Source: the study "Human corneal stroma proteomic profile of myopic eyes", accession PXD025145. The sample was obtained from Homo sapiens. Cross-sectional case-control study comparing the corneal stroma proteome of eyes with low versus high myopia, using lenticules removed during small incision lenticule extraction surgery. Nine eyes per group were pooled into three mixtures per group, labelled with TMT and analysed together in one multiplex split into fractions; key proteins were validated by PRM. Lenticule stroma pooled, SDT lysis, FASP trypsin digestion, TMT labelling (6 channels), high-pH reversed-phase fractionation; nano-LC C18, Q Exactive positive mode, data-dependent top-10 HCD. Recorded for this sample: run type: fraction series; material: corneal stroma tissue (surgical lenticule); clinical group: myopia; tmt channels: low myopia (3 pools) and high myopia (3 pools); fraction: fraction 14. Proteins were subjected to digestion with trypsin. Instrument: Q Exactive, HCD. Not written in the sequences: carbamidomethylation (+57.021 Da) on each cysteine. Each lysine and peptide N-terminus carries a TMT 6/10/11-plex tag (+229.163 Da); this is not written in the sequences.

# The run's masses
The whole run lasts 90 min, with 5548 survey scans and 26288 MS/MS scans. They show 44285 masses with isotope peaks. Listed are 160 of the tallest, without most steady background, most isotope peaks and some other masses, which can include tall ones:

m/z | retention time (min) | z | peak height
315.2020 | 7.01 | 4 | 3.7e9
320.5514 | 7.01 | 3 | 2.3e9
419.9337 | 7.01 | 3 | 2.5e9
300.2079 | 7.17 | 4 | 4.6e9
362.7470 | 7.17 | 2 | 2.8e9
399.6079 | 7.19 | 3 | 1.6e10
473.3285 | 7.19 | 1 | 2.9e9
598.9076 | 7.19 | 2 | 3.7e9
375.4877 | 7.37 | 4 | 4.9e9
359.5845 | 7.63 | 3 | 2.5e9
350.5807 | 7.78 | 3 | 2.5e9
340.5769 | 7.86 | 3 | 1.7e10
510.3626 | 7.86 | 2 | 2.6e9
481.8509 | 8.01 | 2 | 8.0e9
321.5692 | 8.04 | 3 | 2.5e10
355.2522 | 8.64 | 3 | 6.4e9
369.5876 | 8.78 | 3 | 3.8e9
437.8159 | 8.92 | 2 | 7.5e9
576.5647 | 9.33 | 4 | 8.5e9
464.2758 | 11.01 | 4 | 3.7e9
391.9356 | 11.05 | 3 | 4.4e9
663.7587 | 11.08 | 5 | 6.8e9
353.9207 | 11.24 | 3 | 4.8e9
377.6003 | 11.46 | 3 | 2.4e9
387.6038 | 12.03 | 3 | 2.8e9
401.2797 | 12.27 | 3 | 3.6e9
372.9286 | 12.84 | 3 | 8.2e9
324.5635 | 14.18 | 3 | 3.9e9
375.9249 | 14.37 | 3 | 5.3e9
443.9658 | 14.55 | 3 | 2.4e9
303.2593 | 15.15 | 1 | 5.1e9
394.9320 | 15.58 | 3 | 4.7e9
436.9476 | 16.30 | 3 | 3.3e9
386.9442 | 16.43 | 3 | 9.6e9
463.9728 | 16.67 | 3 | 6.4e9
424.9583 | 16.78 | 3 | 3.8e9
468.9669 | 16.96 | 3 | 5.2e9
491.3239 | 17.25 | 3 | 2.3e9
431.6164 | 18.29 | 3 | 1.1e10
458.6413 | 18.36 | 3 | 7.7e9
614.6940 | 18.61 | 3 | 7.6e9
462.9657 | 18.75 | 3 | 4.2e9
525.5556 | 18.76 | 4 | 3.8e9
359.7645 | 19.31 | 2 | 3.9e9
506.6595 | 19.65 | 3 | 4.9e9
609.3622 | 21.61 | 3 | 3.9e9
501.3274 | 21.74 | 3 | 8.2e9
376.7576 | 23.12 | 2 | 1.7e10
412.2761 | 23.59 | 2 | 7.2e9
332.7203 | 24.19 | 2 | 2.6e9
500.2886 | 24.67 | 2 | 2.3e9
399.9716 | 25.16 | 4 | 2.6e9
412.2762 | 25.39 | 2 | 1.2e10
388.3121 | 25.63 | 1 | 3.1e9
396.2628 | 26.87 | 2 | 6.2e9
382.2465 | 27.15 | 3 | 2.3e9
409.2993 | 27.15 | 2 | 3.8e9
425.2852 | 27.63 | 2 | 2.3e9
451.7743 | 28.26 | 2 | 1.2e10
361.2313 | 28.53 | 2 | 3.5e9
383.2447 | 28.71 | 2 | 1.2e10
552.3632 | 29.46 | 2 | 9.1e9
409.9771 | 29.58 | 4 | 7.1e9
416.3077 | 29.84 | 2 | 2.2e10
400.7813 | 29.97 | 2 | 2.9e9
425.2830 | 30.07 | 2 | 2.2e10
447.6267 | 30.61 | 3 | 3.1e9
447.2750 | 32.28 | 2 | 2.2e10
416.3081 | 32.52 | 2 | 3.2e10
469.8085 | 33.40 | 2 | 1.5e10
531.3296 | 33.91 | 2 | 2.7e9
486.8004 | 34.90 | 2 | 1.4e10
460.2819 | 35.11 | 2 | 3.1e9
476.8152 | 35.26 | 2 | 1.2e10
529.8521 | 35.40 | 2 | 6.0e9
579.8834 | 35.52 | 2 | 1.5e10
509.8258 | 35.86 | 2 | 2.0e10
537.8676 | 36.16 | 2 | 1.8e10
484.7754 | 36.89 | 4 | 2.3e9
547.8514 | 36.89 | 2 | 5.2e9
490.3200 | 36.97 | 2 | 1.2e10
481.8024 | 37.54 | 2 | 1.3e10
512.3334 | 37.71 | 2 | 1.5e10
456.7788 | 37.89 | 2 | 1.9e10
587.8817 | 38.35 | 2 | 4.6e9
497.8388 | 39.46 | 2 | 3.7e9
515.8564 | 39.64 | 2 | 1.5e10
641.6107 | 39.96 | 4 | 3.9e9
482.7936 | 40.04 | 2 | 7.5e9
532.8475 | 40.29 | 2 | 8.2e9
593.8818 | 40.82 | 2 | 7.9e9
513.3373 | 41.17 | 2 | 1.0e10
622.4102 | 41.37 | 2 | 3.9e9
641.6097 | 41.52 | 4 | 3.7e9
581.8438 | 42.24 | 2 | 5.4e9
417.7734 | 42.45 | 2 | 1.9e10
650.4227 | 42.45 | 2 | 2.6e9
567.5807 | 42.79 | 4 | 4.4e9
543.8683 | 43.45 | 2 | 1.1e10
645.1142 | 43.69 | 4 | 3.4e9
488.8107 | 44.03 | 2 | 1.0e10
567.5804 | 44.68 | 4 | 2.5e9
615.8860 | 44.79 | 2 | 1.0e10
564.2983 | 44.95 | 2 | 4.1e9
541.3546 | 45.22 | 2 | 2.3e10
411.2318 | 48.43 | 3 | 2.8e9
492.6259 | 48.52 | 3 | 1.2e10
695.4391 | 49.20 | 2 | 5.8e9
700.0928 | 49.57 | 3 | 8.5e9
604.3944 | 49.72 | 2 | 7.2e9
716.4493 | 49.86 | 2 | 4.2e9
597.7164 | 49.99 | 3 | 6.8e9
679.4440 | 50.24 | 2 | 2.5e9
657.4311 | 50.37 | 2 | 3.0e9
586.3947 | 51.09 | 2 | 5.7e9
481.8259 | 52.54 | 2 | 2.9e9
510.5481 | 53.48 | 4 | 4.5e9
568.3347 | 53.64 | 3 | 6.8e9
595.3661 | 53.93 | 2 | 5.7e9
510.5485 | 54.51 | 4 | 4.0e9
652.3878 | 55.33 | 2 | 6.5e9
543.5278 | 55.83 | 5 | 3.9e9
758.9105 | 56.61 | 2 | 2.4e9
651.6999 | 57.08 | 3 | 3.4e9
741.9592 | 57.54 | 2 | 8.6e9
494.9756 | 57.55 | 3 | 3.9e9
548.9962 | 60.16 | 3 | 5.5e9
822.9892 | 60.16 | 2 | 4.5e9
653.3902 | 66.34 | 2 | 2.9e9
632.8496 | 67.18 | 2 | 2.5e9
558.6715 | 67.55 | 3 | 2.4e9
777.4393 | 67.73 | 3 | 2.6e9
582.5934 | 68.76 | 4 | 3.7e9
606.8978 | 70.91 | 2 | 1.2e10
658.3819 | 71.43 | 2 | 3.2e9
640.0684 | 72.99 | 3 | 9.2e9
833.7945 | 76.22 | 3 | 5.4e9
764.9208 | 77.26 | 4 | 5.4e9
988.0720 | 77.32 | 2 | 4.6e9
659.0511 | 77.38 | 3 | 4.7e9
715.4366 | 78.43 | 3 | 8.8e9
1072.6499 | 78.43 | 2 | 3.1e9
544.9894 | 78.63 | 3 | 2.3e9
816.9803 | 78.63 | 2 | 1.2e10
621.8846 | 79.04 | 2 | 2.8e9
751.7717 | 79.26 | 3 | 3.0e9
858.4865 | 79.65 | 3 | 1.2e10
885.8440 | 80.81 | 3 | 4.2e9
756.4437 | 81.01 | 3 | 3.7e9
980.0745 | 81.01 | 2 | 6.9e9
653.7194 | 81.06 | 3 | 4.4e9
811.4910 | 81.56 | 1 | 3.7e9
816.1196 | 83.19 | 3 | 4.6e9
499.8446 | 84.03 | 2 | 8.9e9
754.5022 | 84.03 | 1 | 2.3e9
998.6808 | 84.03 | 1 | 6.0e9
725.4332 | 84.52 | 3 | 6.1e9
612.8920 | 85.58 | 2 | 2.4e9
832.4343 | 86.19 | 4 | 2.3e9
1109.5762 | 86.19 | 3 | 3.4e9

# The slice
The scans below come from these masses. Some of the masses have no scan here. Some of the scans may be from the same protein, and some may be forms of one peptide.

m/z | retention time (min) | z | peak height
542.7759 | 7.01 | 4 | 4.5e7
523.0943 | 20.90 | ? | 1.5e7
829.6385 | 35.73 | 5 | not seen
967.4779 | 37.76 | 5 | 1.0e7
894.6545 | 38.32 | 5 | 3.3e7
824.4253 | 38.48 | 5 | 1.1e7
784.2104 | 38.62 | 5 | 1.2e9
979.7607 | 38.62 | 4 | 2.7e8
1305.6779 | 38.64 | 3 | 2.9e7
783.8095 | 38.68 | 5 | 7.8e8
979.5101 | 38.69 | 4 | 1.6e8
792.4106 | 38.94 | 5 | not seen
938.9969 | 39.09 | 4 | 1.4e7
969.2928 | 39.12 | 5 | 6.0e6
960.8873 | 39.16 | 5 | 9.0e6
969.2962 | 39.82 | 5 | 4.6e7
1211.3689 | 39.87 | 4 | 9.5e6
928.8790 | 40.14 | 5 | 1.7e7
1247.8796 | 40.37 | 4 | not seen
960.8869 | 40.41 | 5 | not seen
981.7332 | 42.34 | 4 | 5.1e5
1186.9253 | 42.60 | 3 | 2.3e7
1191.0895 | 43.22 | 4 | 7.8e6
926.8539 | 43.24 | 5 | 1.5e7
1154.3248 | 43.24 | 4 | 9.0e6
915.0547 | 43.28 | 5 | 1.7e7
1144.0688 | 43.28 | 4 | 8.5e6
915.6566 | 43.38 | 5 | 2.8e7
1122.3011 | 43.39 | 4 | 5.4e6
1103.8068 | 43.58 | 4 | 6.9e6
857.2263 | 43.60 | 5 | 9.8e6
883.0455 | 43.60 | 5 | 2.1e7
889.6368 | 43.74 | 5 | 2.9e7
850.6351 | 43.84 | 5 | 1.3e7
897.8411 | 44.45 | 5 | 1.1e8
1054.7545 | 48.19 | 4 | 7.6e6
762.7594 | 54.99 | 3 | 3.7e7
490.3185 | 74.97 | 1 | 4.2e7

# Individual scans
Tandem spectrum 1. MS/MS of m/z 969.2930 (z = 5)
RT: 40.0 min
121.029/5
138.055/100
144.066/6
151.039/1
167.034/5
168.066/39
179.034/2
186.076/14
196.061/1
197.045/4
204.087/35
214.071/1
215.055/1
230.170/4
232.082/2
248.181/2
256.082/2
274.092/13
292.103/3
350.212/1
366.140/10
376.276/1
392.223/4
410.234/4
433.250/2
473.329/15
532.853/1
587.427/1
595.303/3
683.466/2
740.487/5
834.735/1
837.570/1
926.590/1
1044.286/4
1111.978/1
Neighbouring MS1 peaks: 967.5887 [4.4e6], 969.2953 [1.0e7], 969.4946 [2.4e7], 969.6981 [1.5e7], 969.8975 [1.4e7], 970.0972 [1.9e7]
ID: none found

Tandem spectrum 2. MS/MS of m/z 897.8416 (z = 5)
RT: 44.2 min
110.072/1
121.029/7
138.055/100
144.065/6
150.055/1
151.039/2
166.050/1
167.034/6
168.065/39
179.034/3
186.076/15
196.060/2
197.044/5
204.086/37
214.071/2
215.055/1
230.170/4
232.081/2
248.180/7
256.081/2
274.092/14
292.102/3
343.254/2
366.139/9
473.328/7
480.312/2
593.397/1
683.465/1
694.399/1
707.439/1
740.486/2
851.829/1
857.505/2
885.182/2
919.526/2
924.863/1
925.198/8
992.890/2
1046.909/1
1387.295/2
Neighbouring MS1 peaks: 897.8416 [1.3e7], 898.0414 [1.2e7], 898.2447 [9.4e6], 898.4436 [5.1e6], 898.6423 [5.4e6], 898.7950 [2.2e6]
ID: unidentified

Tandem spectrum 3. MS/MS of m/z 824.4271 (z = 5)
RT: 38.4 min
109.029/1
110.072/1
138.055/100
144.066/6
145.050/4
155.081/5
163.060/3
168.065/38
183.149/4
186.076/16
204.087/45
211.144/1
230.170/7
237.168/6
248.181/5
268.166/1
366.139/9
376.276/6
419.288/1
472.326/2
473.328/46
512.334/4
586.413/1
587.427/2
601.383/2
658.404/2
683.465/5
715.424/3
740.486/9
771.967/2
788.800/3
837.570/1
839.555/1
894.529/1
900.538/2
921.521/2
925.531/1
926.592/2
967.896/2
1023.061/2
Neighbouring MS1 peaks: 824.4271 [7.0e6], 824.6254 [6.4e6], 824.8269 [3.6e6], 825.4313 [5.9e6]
ID: unidentified

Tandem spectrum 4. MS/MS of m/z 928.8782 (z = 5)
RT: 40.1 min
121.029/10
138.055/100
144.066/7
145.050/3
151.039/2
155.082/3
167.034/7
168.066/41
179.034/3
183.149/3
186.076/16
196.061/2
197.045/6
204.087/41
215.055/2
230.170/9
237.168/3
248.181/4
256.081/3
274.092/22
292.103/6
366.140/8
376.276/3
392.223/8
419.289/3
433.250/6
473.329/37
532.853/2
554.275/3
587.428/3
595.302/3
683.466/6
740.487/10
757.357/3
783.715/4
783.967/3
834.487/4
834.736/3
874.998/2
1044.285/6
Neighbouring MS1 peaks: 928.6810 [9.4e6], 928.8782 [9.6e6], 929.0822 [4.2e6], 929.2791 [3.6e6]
ID: unknown

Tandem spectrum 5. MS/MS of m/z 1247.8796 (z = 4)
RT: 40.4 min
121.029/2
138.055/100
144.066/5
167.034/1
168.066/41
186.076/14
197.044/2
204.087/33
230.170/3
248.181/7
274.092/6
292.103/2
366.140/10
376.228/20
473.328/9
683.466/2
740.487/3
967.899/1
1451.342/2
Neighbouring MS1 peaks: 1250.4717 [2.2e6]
ID: unknown

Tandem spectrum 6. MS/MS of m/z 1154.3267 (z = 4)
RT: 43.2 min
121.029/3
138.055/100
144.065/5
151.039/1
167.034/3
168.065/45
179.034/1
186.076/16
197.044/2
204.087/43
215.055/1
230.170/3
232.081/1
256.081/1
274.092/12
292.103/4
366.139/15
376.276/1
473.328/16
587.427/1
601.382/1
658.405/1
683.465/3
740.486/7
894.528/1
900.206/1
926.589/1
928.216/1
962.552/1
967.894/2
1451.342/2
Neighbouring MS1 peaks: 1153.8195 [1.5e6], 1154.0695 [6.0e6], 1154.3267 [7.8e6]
ID: KLHINHNN[Glycan:HexNAc4Hex5NeuAc1]LTESVGPLPK via the M+2 peak
Reliability: high, 90%
Alternatives: none
From: Lumican (LUM, P51884)
Ion assignments: 138.055 -> HexNAc fragment oxonium; 144.065 -> HexNAc fragment oxonium; 168.065 -> HexNAc-2H2O oxonium; 186.076 -> HexNAc-H2O oxonium; 204.087 -> HexNAc oxonium; 230.170 -> cleaved tag; 274.092 -> NeuAc-H2O oxonium; 292.103 -> NeuAc oxonium; 366.139 -> HexHexNAc oxonium; 376.276 -> y(1); 473.328 -> y(2); 587.427 -> b(1); 601.382 -> b(6)²⁺; 658.405 -> b(7)²⁺; 683.465 -> y(4); 740.486 -> y(5); 900.206 -> Y0³⁺; 926.589 -> y(7); 967.894 -> Y1³⁺; 1451.342 -> Y1²⁺

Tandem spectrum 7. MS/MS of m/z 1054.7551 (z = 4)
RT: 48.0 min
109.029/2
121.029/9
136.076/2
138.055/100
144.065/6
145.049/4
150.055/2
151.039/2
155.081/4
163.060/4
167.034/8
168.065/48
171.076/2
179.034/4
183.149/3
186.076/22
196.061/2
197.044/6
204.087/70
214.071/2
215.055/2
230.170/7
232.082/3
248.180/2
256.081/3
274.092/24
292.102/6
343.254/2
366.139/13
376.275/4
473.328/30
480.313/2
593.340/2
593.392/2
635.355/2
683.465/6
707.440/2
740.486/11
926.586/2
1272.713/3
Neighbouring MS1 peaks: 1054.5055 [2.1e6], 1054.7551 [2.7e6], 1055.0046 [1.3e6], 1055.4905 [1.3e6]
ID: no peptide assigned

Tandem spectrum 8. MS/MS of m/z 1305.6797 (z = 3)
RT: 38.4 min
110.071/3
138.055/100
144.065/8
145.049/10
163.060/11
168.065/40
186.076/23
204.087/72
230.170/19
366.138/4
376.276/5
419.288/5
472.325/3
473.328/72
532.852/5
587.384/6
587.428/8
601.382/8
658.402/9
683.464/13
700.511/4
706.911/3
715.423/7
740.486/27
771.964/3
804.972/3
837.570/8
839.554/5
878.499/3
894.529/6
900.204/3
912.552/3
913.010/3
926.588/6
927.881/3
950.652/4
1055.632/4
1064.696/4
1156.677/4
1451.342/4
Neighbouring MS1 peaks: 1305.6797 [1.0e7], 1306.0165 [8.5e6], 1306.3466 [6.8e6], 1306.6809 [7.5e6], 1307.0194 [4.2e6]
ID: KLHINHNN[Glycan:HexNAc2Hex5]LTESVGPLPK
Reliability: high, 90%
Alternatives: none
From: Lumican (LUM, P51884)
Ion assignments: 110.071 -> imm. H; 138.055 -> HexNAc fragment oxonium; 144.065 -> HexNAc fragment oxonium; 168.065 -> HexNAc-2H2O oxonium; 186.076 -> HexNAc-H2O oxonium; 204.087 -> HexNAc oxonium; 230.170 -> cleaved tag; 366.138 -> HexHexNAc oxonium; 376.276 -> y(1); 419.288 -> b(3)²⁺; 473.328 -> y(2); 532.852 -> b(5)²⁺; 587.428 -> b(1); 601.382 -> b(6)²⁺; 658.402 -> b(7)²⁺; 683.464 -> y(4); 700.511 -> b(2); 706.911 -> b(8)-NH3²⁺; 715.423 -> b(8)²⁺; 740.486 -> y(5); 771.964 -> b(9)²⁺; 837.570 -> b(3); 839.554 -> y(6); 878.499 -> b(11)-NH3²⁺; 900.204 -> Y0³⁺; 926.588 -> y(7); 950.652 -> b(4); 1055.632 -> y(8); 1064.696 -> b(5); 1156.677 -> y(9); 1451.342 -> Y1²⁺

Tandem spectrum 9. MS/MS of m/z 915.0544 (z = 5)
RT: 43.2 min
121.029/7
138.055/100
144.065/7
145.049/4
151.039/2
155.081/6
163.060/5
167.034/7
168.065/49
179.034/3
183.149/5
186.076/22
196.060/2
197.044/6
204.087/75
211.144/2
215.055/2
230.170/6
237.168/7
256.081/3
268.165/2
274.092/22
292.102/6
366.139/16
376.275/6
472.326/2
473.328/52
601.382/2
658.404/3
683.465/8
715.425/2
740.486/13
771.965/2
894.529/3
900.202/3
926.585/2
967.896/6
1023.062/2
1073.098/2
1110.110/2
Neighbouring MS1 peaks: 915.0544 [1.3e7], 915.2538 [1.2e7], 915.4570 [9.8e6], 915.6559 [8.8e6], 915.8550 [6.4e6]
ID: KLHINHNN[Glycan:HexNAc3Hex6NeuAc1]LTESVGPLPK
Reliability: high, 90%
Alternatives: none
From: Lumican (LUM, P51884)
Ion assignments: 138.055 -> HexNAc fragment oxonium; 144.065 -> HexNAc fragment oxonium; 155.081 -> int(GP); 168.065 -> HexNAc-2H2O oxonium; 183.149 -> int(PL-CO); 186.076 -> HexNAc-H2O oxonium; 204.087 -> HexNAc oxonium; 211.144 -> int(PL); 230.170 -> cleaved tag; 237.168 -> y(2)²⁺; 268.165 -> int(GPL); 274.092 -> NeuAc-H2O oxonium; 292.102 -> NeuAc oxonium; 366.139 -> HexHexNAc oxonium; 376.275 -> y(1); 473.328 -> y(2); 601.382 -> b(6)²⁺; 658.404 -> b(7)²⁺; 683.465 -> y(4); 715.425 -> b(8)²⁺; 740.486 -> y(5); 771.965 -> b(9)²⁺; 900.202 -> Y0³⁺; 926.585 -> y(7); 967.896 -> Y1³⁺

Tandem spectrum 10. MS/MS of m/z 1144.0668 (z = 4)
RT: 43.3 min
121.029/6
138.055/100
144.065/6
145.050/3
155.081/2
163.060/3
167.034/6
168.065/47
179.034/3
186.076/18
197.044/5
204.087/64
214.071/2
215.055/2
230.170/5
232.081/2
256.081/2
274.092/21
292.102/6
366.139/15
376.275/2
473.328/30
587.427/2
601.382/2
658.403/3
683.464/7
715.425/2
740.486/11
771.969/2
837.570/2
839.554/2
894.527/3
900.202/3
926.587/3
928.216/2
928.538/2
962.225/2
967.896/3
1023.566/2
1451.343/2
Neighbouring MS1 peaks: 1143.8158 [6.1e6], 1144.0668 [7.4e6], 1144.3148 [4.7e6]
ID: KLHINHNN[Glycan:HexNAc3Hex6NeuAc1]LTESVGPLPK via the M+2 peak
Reliability: high, 90%
Alternatives: none
From: Lumican (LUM, P51884)
Ion assignments: 138.055 -> HexNAc fragment oxonium; 144.065 -> HexNAc fragment oxonium; 155.081 -> int(GP); 168.065 -> HexNAc-2H2O oxonium; 186.076 -> HexNAc-H2O oxonium; 204.087 -> HexNAc oxonium; 230.170 -> cleaved tag; 274.092 -> NeuAc-H2O oxonium; 292.102 -> NeuAc oxonium; 366.139 -> HexHexNAc oxonium; 376.275 -> y(1); 473.328 -> y(2); 587.427 -> b(1); 601.382 -> b(6)²⁺; 658.403 -> b(7)²⁺; 683.464 -> y(4); 715.425 -> b(8)²⁺; 740.486 -> y(5); 771.969 -> b(9)²⁺; 837.570 -> b(3); 839.554 -> y(6); 900.202 -> Y0³⁺; 926.587 -> y(7); 967.896 -> Y1³⁺; 1451.343 -> Y1²⁺

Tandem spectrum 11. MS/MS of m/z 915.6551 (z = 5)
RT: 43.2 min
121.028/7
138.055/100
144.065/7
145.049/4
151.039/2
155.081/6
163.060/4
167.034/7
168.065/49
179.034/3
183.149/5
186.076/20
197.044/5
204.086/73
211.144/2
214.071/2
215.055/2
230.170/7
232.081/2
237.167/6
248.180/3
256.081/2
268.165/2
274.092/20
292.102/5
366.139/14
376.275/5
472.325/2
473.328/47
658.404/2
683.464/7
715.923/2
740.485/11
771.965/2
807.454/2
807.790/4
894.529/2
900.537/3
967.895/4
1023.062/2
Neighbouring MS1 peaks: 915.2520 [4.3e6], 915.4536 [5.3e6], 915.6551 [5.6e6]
ID: none found

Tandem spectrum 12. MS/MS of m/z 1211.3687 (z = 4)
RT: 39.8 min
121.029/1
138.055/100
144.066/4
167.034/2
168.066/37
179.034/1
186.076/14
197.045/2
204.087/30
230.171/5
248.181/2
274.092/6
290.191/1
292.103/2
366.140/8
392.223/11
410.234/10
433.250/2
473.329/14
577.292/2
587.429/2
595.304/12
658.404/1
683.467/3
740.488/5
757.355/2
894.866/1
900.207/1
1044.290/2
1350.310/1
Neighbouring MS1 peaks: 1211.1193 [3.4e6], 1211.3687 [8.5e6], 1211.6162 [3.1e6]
ID: none found

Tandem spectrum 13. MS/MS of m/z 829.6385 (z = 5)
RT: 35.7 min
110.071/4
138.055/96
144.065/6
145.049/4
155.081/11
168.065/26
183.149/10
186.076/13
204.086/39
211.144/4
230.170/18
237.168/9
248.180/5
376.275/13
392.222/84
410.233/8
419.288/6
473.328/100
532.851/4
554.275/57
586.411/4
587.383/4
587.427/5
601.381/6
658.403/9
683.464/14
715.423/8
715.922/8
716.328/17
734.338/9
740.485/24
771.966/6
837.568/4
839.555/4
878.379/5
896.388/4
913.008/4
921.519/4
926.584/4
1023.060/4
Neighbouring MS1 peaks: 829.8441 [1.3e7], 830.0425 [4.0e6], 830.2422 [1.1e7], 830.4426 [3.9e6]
ID: no reliable match

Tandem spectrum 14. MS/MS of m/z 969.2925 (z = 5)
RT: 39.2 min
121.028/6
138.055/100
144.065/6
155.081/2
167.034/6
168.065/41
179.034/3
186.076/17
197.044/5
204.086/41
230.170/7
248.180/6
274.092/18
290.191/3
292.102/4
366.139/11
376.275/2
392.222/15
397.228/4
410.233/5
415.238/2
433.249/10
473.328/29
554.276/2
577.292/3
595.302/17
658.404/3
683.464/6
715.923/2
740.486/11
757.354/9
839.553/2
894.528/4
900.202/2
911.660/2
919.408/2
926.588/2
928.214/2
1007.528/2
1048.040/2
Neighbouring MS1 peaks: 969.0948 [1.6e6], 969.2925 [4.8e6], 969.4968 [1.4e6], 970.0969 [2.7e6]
ID: no confident match

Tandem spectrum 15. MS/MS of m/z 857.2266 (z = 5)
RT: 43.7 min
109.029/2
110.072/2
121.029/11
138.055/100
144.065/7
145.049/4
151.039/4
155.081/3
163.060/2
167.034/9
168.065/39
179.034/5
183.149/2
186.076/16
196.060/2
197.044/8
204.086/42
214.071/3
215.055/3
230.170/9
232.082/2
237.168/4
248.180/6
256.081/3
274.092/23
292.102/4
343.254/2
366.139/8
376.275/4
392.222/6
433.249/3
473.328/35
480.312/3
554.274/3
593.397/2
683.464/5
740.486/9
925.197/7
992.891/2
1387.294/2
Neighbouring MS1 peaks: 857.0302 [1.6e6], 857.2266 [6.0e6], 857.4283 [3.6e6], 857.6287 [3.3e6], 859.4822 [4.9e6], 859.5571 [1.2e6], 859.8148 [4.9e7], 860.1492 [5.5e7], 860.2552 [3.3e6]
ID: unknown

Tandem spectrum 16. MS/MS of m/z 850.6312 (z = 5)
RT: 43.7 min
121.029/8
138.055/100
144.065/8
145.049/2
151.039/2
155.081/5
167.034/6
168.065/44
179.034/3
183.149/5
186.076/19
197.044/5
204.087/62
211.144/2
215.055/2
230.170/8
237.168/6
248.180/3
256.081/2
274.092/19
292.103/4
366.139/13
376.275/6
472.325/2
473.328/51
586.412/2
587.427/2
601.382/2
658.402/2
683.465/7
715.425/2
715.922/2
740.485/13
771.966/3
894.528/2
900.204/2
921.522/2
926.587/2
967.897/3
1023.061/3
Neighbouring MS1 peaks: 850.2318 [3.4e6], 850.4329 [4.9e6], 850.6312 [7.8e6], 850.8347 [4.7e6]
ID: KLHINHNN[Glycan:HexNAc3Hex4NeuAc1]LTESVGPLPK via the M+2 peak
Reliability: high, 90%
Alternatives: none
From: Lumican (LUM, P51884)
Ion assignments: 138.055 -> HexNAc fragment oxonium; 144.065 -> HexNAc fragment oxonium; 155.081 -> int(GP); 168.065 -> HexNAc-2H2O oxonium; 183.149 -> int(PL-CO); 186.076 -> HexNAc-H2O oxonium; 204.087 -> HexNAc oxonium; 211.144 -> int(PL); 230.170 -> cleaved tag; 237.168 -> y(2)²⁺; 274.092 -> NeuAc-H2O oxonium; 292.103 -> NeuAc oxonium; 366.139 -> HexHexNAc oxonium; 376.275 -> y(1); 473.328 -> y(2); 586.412 -> y(3); 587.427 -> b(1); 601.382 -> b(6)²⁺; 658.402 -> b(7)²⁺; 683.465 -> y(4); 715.425 -> b(8)²⁺; 715.922 -> b(8)²⁺ iso1; 740.485 -> y(5); 771.966 -> b(9)²⁺; 900.204 -> Y0³⁺; 921.522 -> b(12)-H2O²⁺; 926.587 -> y(7); 967.897 -> Y1³⁺

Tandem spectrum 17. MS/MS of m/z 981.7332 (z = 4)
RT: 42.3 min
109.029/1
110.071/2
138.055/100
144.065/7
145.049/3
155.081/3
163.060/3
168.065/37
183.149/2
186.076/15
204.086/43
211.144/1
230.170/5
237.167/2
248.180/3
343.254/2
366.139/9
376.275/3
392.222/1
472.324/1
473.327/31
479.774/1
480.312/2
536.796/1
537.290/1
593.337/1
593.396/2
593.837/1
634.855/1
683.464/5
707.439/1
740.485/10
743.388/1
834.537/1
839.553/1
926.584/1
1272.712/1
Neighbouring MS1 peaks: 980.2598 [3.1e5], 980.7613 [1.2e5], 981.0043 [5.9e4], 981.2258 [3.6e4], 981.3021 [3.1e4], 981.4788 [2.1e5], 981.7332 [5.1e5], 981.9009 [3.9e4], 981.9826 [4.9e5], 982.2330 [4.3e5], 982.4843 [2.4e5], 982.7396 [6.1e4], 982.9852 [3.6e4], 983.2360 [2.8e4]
ID: no confident match

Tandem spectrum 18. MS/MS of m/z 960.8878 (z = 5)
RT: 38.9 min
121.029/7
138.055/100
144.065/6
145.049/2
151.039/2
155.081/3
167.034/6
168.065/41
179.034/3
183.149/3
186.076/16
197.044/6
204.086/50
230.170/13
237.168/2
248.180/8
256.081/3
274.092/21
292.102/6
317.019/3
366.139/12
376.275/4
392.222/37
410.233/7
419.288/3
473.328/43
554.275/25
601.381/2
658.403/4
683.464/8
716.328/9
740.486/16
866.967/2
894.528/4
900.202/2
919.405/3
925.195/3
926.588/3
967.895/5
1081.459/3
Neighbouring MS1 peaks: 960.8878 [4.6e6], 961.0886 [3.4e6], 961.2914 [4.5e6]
ID: KLHINHNNLTESVGPLPK, glycosylated (about 2102 Da of glycan, composition uncertain)
Reliability: high, 90%
Alternatives: none
From: Lumican (LUM, P51884)
Ion assignments: 138.055 -> HexNAc fragment oxonium; 144.065 -> HexNAc fragment oxonium; 155.081 -> int(GP); 168.065 -> HexNAc-2H2O oxonium; 186.076 -> HexNAc-H2O oxonium; 204.086 -> HexNAc oxonium; 230.170 -> cleaved tag; 237.168 -> y(2)²⁺; 366.139 -> HexHexNAc oxonium; 376.275 -> y(1); 419.288 -> b(3)²⁺; 473.328 -> y(2); 601.381 -> b(6)²⁺; 658.403 -> b(7)²⁺; 683.464 -> y(4); 740.486 -> y(5); 900.202 -> Y0³⁺; 926.588 -> y(7); 967.895 -> Y1³⁺

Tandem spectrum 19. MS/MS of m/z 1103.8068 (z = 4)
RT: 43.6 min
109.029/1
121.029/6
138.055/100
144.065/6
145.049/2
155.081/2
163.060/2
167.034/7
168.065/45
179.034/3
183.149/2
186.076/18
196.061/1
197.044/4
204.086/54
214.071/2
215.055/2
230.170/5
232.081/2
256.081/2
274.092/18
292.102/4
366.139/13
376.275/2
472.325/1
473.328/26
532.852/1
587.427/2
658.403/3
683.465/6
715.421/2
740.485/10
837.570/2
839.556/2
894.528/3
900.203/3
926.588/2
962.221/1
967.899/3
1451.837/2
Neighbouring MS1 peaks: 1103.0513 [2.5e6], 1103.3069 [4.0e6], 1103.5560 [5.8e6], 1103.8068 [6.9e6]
ID: KLHINHNNLTESVGPLPK, glycosylated (about 1712 Da of glycan, composition uncertain), taking the precursor as the M+2 isotope peak
Reliability: high, 90%
Alternatives: none
From: Lumican (LUM, P51884)
Ion assignments: 138.055 -> HexNAc fragment oxonium; 144.065 -> HexNAc fragment oxonium; 155.081 -> int(GP); 168.065 -> HexNAc-2H2O oxonium; 186.076 -> HexNAc-H2O oxonium; 204.086 -> HexNAc oxonium; 230.170 -> cleaved tag; 366.139 -> HexHexNAc oxonium; 376.275 -> y(1); 473.328 -> y(2); 532.852 -> b(5)²⁺; 587.427 -> b(1); 658.403 -> b(7)²⁺; 683.465 -> y(4); 715.421 -> b(8)²⁺; 740.485 -> y(5); 837.570 -> b(3); 839.556 -> y(6); 900.203 -> Y0³⁺; 926.588 -> y(7); 967.899 -> Y1³⁺

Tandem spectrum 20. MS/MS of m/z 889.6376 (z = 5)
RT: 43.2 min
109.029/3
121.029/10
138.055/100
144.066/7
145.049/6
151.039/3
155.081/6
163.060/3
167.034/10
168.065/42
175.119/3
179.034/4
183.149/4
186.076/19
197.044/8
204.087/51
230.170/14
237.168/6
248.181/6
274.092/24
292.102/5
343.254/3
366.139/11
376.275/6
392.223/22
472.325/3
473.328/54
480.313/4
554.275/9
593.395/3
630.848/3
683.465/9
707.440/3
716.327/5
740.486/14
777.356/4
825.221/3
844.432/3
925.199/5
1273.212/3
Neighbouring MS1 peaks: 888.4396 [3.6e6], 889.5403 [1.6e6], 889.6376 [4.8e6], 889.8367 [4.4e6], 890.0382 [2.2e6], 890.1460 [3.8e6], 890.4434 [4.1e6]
ID: unknown

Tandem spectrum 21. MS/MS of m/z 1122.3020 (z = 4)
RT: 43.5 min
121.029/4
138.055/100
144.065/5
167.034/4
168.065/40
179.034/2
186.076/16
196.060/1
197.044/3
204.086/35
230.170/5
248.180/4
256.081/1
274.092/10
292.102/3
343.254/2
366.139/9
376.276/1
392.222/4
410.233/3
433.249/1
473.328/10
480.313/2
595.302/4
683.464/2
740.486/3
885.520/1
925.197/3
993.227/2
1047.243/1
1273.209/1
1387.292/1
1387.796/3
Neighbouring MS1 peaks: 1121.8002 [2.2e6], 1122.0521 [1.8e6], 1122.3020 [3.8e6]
ID: unknown

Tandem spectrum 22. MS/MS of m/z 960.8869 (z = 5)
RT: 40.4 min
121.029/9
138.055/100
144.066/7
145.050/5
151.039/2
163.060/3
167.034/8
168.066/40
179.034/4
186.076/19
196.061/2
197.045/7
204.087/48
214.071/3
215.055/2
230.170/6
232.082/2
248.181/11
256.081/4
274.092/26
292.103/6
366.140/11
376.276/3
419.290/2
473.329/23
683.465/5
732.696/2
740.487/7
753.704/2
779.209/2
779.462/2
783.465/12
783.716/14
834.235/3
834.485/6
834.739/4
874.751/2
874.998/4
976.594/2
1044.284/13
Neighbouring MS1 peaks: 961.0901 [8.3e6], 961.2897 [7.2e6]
ID: no peptide assigned

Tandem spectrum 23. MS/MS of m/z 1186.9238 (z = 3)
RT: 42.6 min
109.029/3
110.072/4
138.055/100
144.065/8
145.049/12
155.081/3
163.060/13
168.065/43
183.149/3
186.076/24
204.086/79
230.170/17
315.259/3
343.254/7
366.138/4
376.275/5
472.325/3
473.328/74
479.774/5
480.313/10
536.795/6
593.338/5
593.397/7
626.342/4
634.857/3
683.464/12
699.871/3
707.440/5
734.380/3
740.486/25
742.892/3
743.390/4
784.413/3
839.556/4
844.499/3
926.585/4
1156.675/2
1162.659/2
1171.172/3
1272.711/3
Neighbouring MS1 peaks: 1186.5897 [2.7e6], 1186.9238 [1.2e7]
ID: LHINHNN[Glycan:HexNAc2Hex5]LTESVGPLPK via the M+1 peak
Reliability: high, 90%
Alternatives: none
From: Lumican (LUM, P51884)
Ion assignments: 110.072 -> imm. H; 138.055 -> HexNAc fragment oxonium; 144.065 -> HexNAc fragment oxonium; 155.081 -> int(GP); 168.065 -> HexNAc-2H2O oxonium; 186.076 -> HexNAc-H2O oxonium; 204.086 -> HexNAc oxonium; 230.170 -> cleaved tag; 315.259 -> a(1); 343.254 -> b(1); 366.138 -> HexHexNAc oxonium; 376.275 -> y(1); 473.328 -> y(2); 479.774 -> b(6)²⁺; 480.313 -> b(2); 536.795 -> b(7)²⁺; 593.338 -> b(8)²⁺; 593.397 -> b(3); 634.857 -> b(9)-H2O²⁺; 683.464 -> y(4); 699.871 -> b(10)-NH3²⁺; 707.440 -> b(4); 740.486 -> y(5); 742.892 -> b(11)-H2O²⁺; 743.390 -> b(11)-NH3²⁺; 839.556 -> y(6); 844.499 -> b(5); 926.585 -> y(7); 1156.675 -> y(9); 1171.172 -> Y0²⁺; 1272.711 -> Y1²⁺

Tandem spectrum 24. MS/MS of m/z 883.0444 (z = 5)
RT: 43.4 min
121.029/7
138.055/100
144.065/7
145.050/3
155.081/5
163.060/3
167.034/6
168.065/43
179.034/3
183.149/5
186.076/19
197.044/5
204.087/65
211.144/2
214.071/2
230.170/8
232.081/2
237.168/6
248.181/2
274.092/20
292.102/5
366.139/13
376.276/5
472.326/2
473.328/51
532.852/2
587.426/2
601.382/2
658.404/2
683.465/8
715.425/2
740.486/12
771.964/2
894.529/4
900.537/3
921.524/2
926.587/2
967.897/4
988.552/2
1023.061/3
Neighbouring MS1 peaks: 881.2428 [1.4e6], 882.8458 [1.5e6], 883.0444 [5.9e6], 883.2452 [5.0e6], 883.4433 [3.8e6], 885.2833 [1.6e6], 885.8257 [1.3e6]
ID: no reliable match

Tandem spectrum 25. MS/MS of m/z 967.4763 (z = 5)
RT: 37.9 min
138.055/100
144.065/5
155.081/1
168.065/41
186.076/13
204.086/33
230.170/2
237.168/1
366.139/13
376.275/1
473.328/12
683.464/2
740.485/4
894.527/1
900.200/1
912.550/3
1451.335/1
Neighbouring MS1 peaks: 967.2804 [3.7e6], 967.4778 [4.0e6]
ID: KLHINHNNLTESVGPLPK with an N-glycan of about 2134 Da, composition not settled, taking the precursor as the M+1 isotope peak
Reliability: high, 90%
Alternatives: none
From: Lumican (LUM, P51884)
Ion assignments: 138.055 -> HexNAc fragment oxonium; 144.065 -> HexNAc fragment oxonium; 155.081 -> int(GP); 168.065 -> HexNAc-2H2O oxonium; 186.076 -> HexNAc-H2O oxonium; 204.086 -> HexNAc oxonium; 230.170 -> cleaved tag; 237.168 -> y(2)²⁺; 366.139 -> HexHexNAc oxonium; 376.275 -> y(1); 473.328 -> y(2); 683.464 -> y(4); 740.485 -> y(5); 900.200 -> Y0³⁺; 1451.335 -> Y1²⁺

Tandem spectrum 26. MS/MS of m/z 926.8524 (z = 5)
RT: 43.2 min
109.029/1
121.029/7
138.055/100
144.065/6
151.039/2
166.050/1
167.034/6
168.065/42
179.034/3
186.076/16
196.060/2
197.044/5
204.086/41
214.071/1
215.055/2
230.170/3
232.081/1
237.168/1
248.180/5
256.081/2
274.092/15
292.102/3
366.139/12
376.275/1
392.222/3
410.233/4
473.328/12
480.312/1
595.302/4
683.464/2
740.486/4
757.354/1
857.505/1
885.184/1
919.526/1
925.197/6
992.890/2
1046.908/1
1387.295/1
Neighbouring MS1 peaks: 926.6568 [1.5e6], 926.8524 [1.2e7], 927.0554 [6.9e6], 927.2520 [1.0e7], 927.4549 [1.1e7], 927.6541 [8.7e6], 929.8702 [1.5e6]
ID: none found

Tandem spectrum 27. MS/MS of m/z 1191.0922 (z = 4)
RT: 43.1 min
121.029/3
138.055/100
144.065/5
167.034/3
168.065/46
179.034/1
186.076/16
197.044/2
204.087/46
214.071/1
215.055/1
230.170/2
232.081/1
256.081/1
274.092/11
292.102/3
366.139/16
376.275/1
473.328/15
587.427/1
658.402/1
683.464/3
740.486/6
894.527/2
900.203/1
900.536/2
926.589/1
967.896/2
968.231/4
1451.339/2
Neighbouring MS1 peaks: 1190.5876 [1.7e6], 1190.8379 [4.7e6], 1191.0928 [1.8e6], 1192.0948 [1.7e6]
ID: KLHINHNNLTESVGPLPK carrying about 2061 Da of N-glycan of unsettled composition, taking the precursor as the M+2 isotope peak
Reliability: high, 90%
Alternatives: none
From: Lumican (LUM, P51884)
Ion assignments: 138.055 -> HexNAc fragment oxonium; 144.065 -> HexNAc fragment oxonium; 168.065 -> HexNAc-2H2O oxonium; 186.076 -> HexNAc-H2O oxonium; 204.087 -> HexNAc oxonium; 230.170 -> cleaved tag; 366.139 -> HexHexNAc oxonium; 376.275 -> y(1); 473.328 -> y(2); 587.427 -> b(1); 658.402 -> b(7)²⁺; 683.464 -> y(4); 740.486 -> y(5); 900.203 -> Y0³⁺; 900.536 -> Y0³⁺ iso1; 926.589 -> y(7); 967.896 -> Y1³⁺; 968.231 -> Y1³⁺ iso1; 1451.339 -> Y1²⁺

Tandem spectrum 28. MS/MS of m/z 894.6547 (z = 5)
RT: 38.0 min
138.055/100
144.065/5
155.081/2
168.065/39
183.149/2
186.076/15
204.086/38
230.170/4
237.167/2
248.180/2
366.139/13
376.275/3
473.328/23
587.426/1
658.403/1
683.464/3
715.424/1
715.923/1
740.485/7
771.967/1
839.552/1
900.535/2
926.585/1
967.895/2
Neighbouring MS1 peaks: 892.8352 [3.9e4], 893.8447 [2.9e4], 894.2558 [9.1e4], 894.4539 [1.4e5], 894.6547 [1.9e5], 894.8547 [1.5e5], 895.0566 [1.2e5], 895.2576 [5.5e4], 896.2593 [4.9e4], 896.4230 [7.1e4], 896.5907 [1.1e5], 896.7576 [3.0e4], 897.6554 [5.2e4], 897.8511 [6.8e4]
ID: unassigned

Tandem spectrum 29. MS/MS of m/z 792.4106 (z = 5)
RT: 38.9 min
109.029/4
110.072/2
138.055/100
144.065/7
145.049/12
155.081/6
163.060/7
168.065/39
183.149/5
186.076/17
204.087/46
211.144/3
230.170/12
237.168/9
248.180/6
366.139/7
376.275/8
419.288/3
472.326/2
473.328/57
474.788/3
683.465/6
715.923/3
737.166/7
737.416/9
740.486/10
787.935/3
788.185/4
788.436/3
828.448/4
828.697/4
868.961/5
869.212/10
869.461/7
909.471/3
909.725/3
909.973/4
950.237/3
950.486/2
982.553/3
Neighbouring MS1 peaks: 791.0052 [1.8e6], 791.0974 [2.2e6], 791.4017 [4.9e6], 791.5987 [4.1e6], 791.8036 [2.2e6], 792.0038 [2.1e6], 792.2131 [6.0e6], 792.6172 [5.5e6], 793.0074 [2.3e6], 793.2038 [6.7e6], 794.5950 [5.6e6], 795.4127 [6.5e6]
ID: no confident match

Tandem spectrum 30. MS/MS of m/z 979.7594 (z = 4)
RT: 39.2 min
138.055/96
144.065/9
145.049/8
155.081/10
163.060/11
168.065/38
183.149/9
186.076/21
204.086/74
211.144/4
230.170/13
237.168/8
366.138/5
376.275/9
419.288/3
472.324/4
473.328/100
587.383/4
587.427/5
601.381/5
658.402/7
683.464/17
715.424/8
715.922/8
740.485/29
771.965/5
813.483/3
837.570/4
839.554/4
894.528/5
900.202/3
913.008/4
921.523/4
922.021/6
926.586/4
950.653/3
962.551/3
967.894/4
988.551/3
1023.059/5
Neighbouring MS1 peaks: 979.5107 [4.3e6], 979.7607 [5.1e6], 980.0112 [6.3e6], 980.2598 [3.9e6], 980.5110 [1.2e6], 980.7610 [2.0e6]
ID: KLHINHNN[Glycan:HexNAc2Hex5]LTESVGPLPK via the M+1 peak
Reliability: high, 90%
Alternatives: none
From: Lumican (LUM, P51884)
Ion assignments: 138.055 -> HexNAc fragment oxonium; 144.065 -> HexNAc fragment oxonium; 155.081 -> int(GP); 168.065 -> HexNAc-2H2O oxonium; 183.149 -> int(PL-CO); 186.076 -> HexNAc-H2O oxonium; 204.086 -> HexNAc oxonium; 211.144 -> int(PL); 230.170 -> cleaved tag; 237.168 -> y(2)²⁺; 366.138 -> HexHexNAc oxonium; 376.275 -> y(1); 419.288 -> b(3)²⁺; 473.328 -> y(2); 587.427 -> b(1); 601.381 -> b(6)²⁺; 658.402 -> b(7)²⁺; 683.464 -> y(4); 715.424 -> b(8)²⁺; 715.922 -> b(8)²⁺ iso1; 740.485 -> y(5); 771.965 -> b(9)²⁺; 813.483 -> b(10)-H2O²⁺; 837.570 -> b(3); 839.554 -> y(6); 900.202 -> Y0³⁺; 921.523 -> b(12)-H2O²⁺; 922.021 -> b(12)-NH3²⁺; 926.586 -> y(7); 950.653 -> b(4); 967.894 -> Y1³⁺

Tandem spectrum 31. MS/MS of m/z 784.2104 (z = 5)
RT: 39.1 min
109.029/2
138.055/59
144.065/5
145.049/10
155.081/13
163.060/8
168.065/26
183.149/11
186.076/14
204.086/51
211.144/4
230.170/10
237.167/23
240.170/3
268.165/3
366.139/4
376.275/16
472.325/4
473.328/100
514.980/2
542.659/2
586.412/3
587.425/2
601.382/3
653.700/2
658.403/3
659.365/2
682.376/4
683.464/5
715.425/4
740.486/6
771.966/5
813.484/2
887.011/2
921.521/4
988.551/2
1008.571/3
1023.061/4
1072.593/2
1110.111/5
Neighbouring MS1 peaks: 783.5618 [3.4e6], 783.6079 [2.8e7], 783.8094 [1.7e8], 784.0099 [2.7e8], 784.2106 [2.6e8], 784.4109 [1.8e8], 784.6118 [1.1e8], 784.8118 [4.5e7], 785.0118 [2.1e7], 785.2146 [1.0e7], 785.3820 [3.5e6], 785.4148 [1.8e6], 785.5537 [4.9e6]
ID: unknown

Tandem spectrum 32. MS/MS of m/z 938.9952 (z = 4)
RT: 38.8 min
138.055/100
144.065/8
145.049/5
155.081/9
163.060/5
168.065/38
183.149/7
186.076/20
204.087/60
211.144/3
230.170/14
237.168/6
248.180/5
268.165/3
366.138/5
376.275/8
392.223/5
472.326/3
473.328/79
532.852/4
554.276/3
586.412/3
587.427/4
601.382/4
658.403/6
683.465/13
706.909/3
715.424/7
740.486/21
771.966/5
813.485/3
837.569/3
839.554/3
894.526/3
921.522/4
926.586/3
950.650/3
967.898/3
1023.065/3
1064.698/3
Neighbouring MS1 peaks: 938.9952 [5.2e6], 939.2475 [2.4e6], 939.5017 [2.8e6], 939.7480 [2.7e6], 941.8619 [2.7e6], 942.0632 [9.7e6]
ID: unknown

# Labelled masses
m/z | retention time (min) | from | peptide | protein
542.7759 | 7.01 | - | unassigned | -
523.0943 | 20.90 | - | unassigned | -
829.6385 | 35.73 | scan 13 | unassigned | -
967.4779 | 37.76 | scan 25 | KLHINHNNLTESVGPLPK plus an N-glycan near 2134 Da; its composition is open, taking the precursor as the M+1 isotope peak | LUM
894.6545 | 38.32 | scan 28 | unassigned | -
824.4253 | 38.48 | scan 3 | unassigned | -
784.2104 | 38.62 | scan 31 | unassigned | -
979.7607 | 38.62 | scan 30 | KLHINHNN[Glycan:HexNAc2Hex5]LTESVGPLPK via the M+1 peak | LUM
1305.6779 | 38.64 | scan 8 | KLHINHNN[Glycan:HexNAc2Hex5]LTESVGPLPK | LUM
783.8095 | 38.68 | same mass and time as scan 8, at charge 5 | KLHINHNN[Glycan:HexNAc2Hex5]LTESVGPLPK | LUM
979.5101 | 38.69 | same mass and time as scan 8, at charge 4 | KLHINHNN[Glycan:HexNAc2Hex5]LTESVGPLPK | LUM
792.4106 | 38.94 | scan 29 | unassigned | -
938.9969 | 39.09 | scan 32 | unassigned | -
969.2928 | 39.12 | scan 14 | unassigned | -
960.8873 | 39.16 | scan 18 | KLHINHNNLTESVGPLPK plus an N-glycan near 2102 Da; its composition is open | LUM
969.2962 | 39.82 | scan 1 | unassigned | -
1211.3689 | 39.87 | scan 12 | unassigned | -
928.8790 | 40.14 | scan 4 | unassigned | -
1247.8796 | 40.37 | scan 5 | unassigned | -
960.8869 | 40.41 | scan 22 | unassigned | -
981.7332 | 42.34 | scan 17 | unassigned | -
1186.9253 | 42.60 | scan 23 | LHINHNN[Glycan:HexNAc2Hex5]LTESVGPLPK via the M+1 peak | LUM
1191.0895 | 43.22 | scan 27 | KLHINHNNLTESVGPLPK plus an N-glycan near 2061 Da; its composition is open, taking the precursor as the M+2 isotope peak | LUM
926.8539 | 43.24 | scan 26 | unassigned | -
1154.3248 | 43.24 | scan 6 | KLHINHNN[Glycan:HexNAc4Hex5NeuAc1]LTESVGPLPK via the M+2 peak | LUM
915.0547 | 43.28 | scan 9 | KLHINHNN[Glycan:HexNAc3Hex6NeuAc1]LTESVGPLPK | LUM
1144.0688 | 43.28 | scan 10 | KLHINHNN[Glycan:HexNAc3Hex6NeuAc1]LTESVGPLPK via the M+2 peak | LUM
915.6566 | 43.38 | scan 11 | unassigned | -
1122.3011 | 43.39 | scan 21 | unassigned | -
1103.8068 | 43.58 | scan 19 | KLHINHNNLTESVGPLPK, glycosylated (about 1712 Da of glycan, composition uncertain), taking the precursor as the M+2 isotope peak | LUM
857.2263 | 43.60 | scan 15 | unassigned | -
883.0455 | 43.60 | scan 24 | unassigned | -
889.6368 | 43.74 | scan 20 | unassigned | -
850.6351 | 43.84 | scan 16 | KLHINHNN[Glycan:HexNAc3Hex4NeuAc1]LTESVGPLPK via the M+2 peak | LUM
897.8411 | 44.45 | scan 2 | unassigned | -
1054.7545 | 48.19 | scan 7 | unassigned | -
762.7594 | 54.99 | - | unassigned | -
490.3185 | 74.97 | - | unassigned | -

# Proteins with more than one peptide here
- Scans 6, 8, 9, 10, 16, 18, 19, 23, 25, 27 and 30: 2 peptides of Lumican (LUM, P51884). These scans cover residues 120-137 of its 338 residues.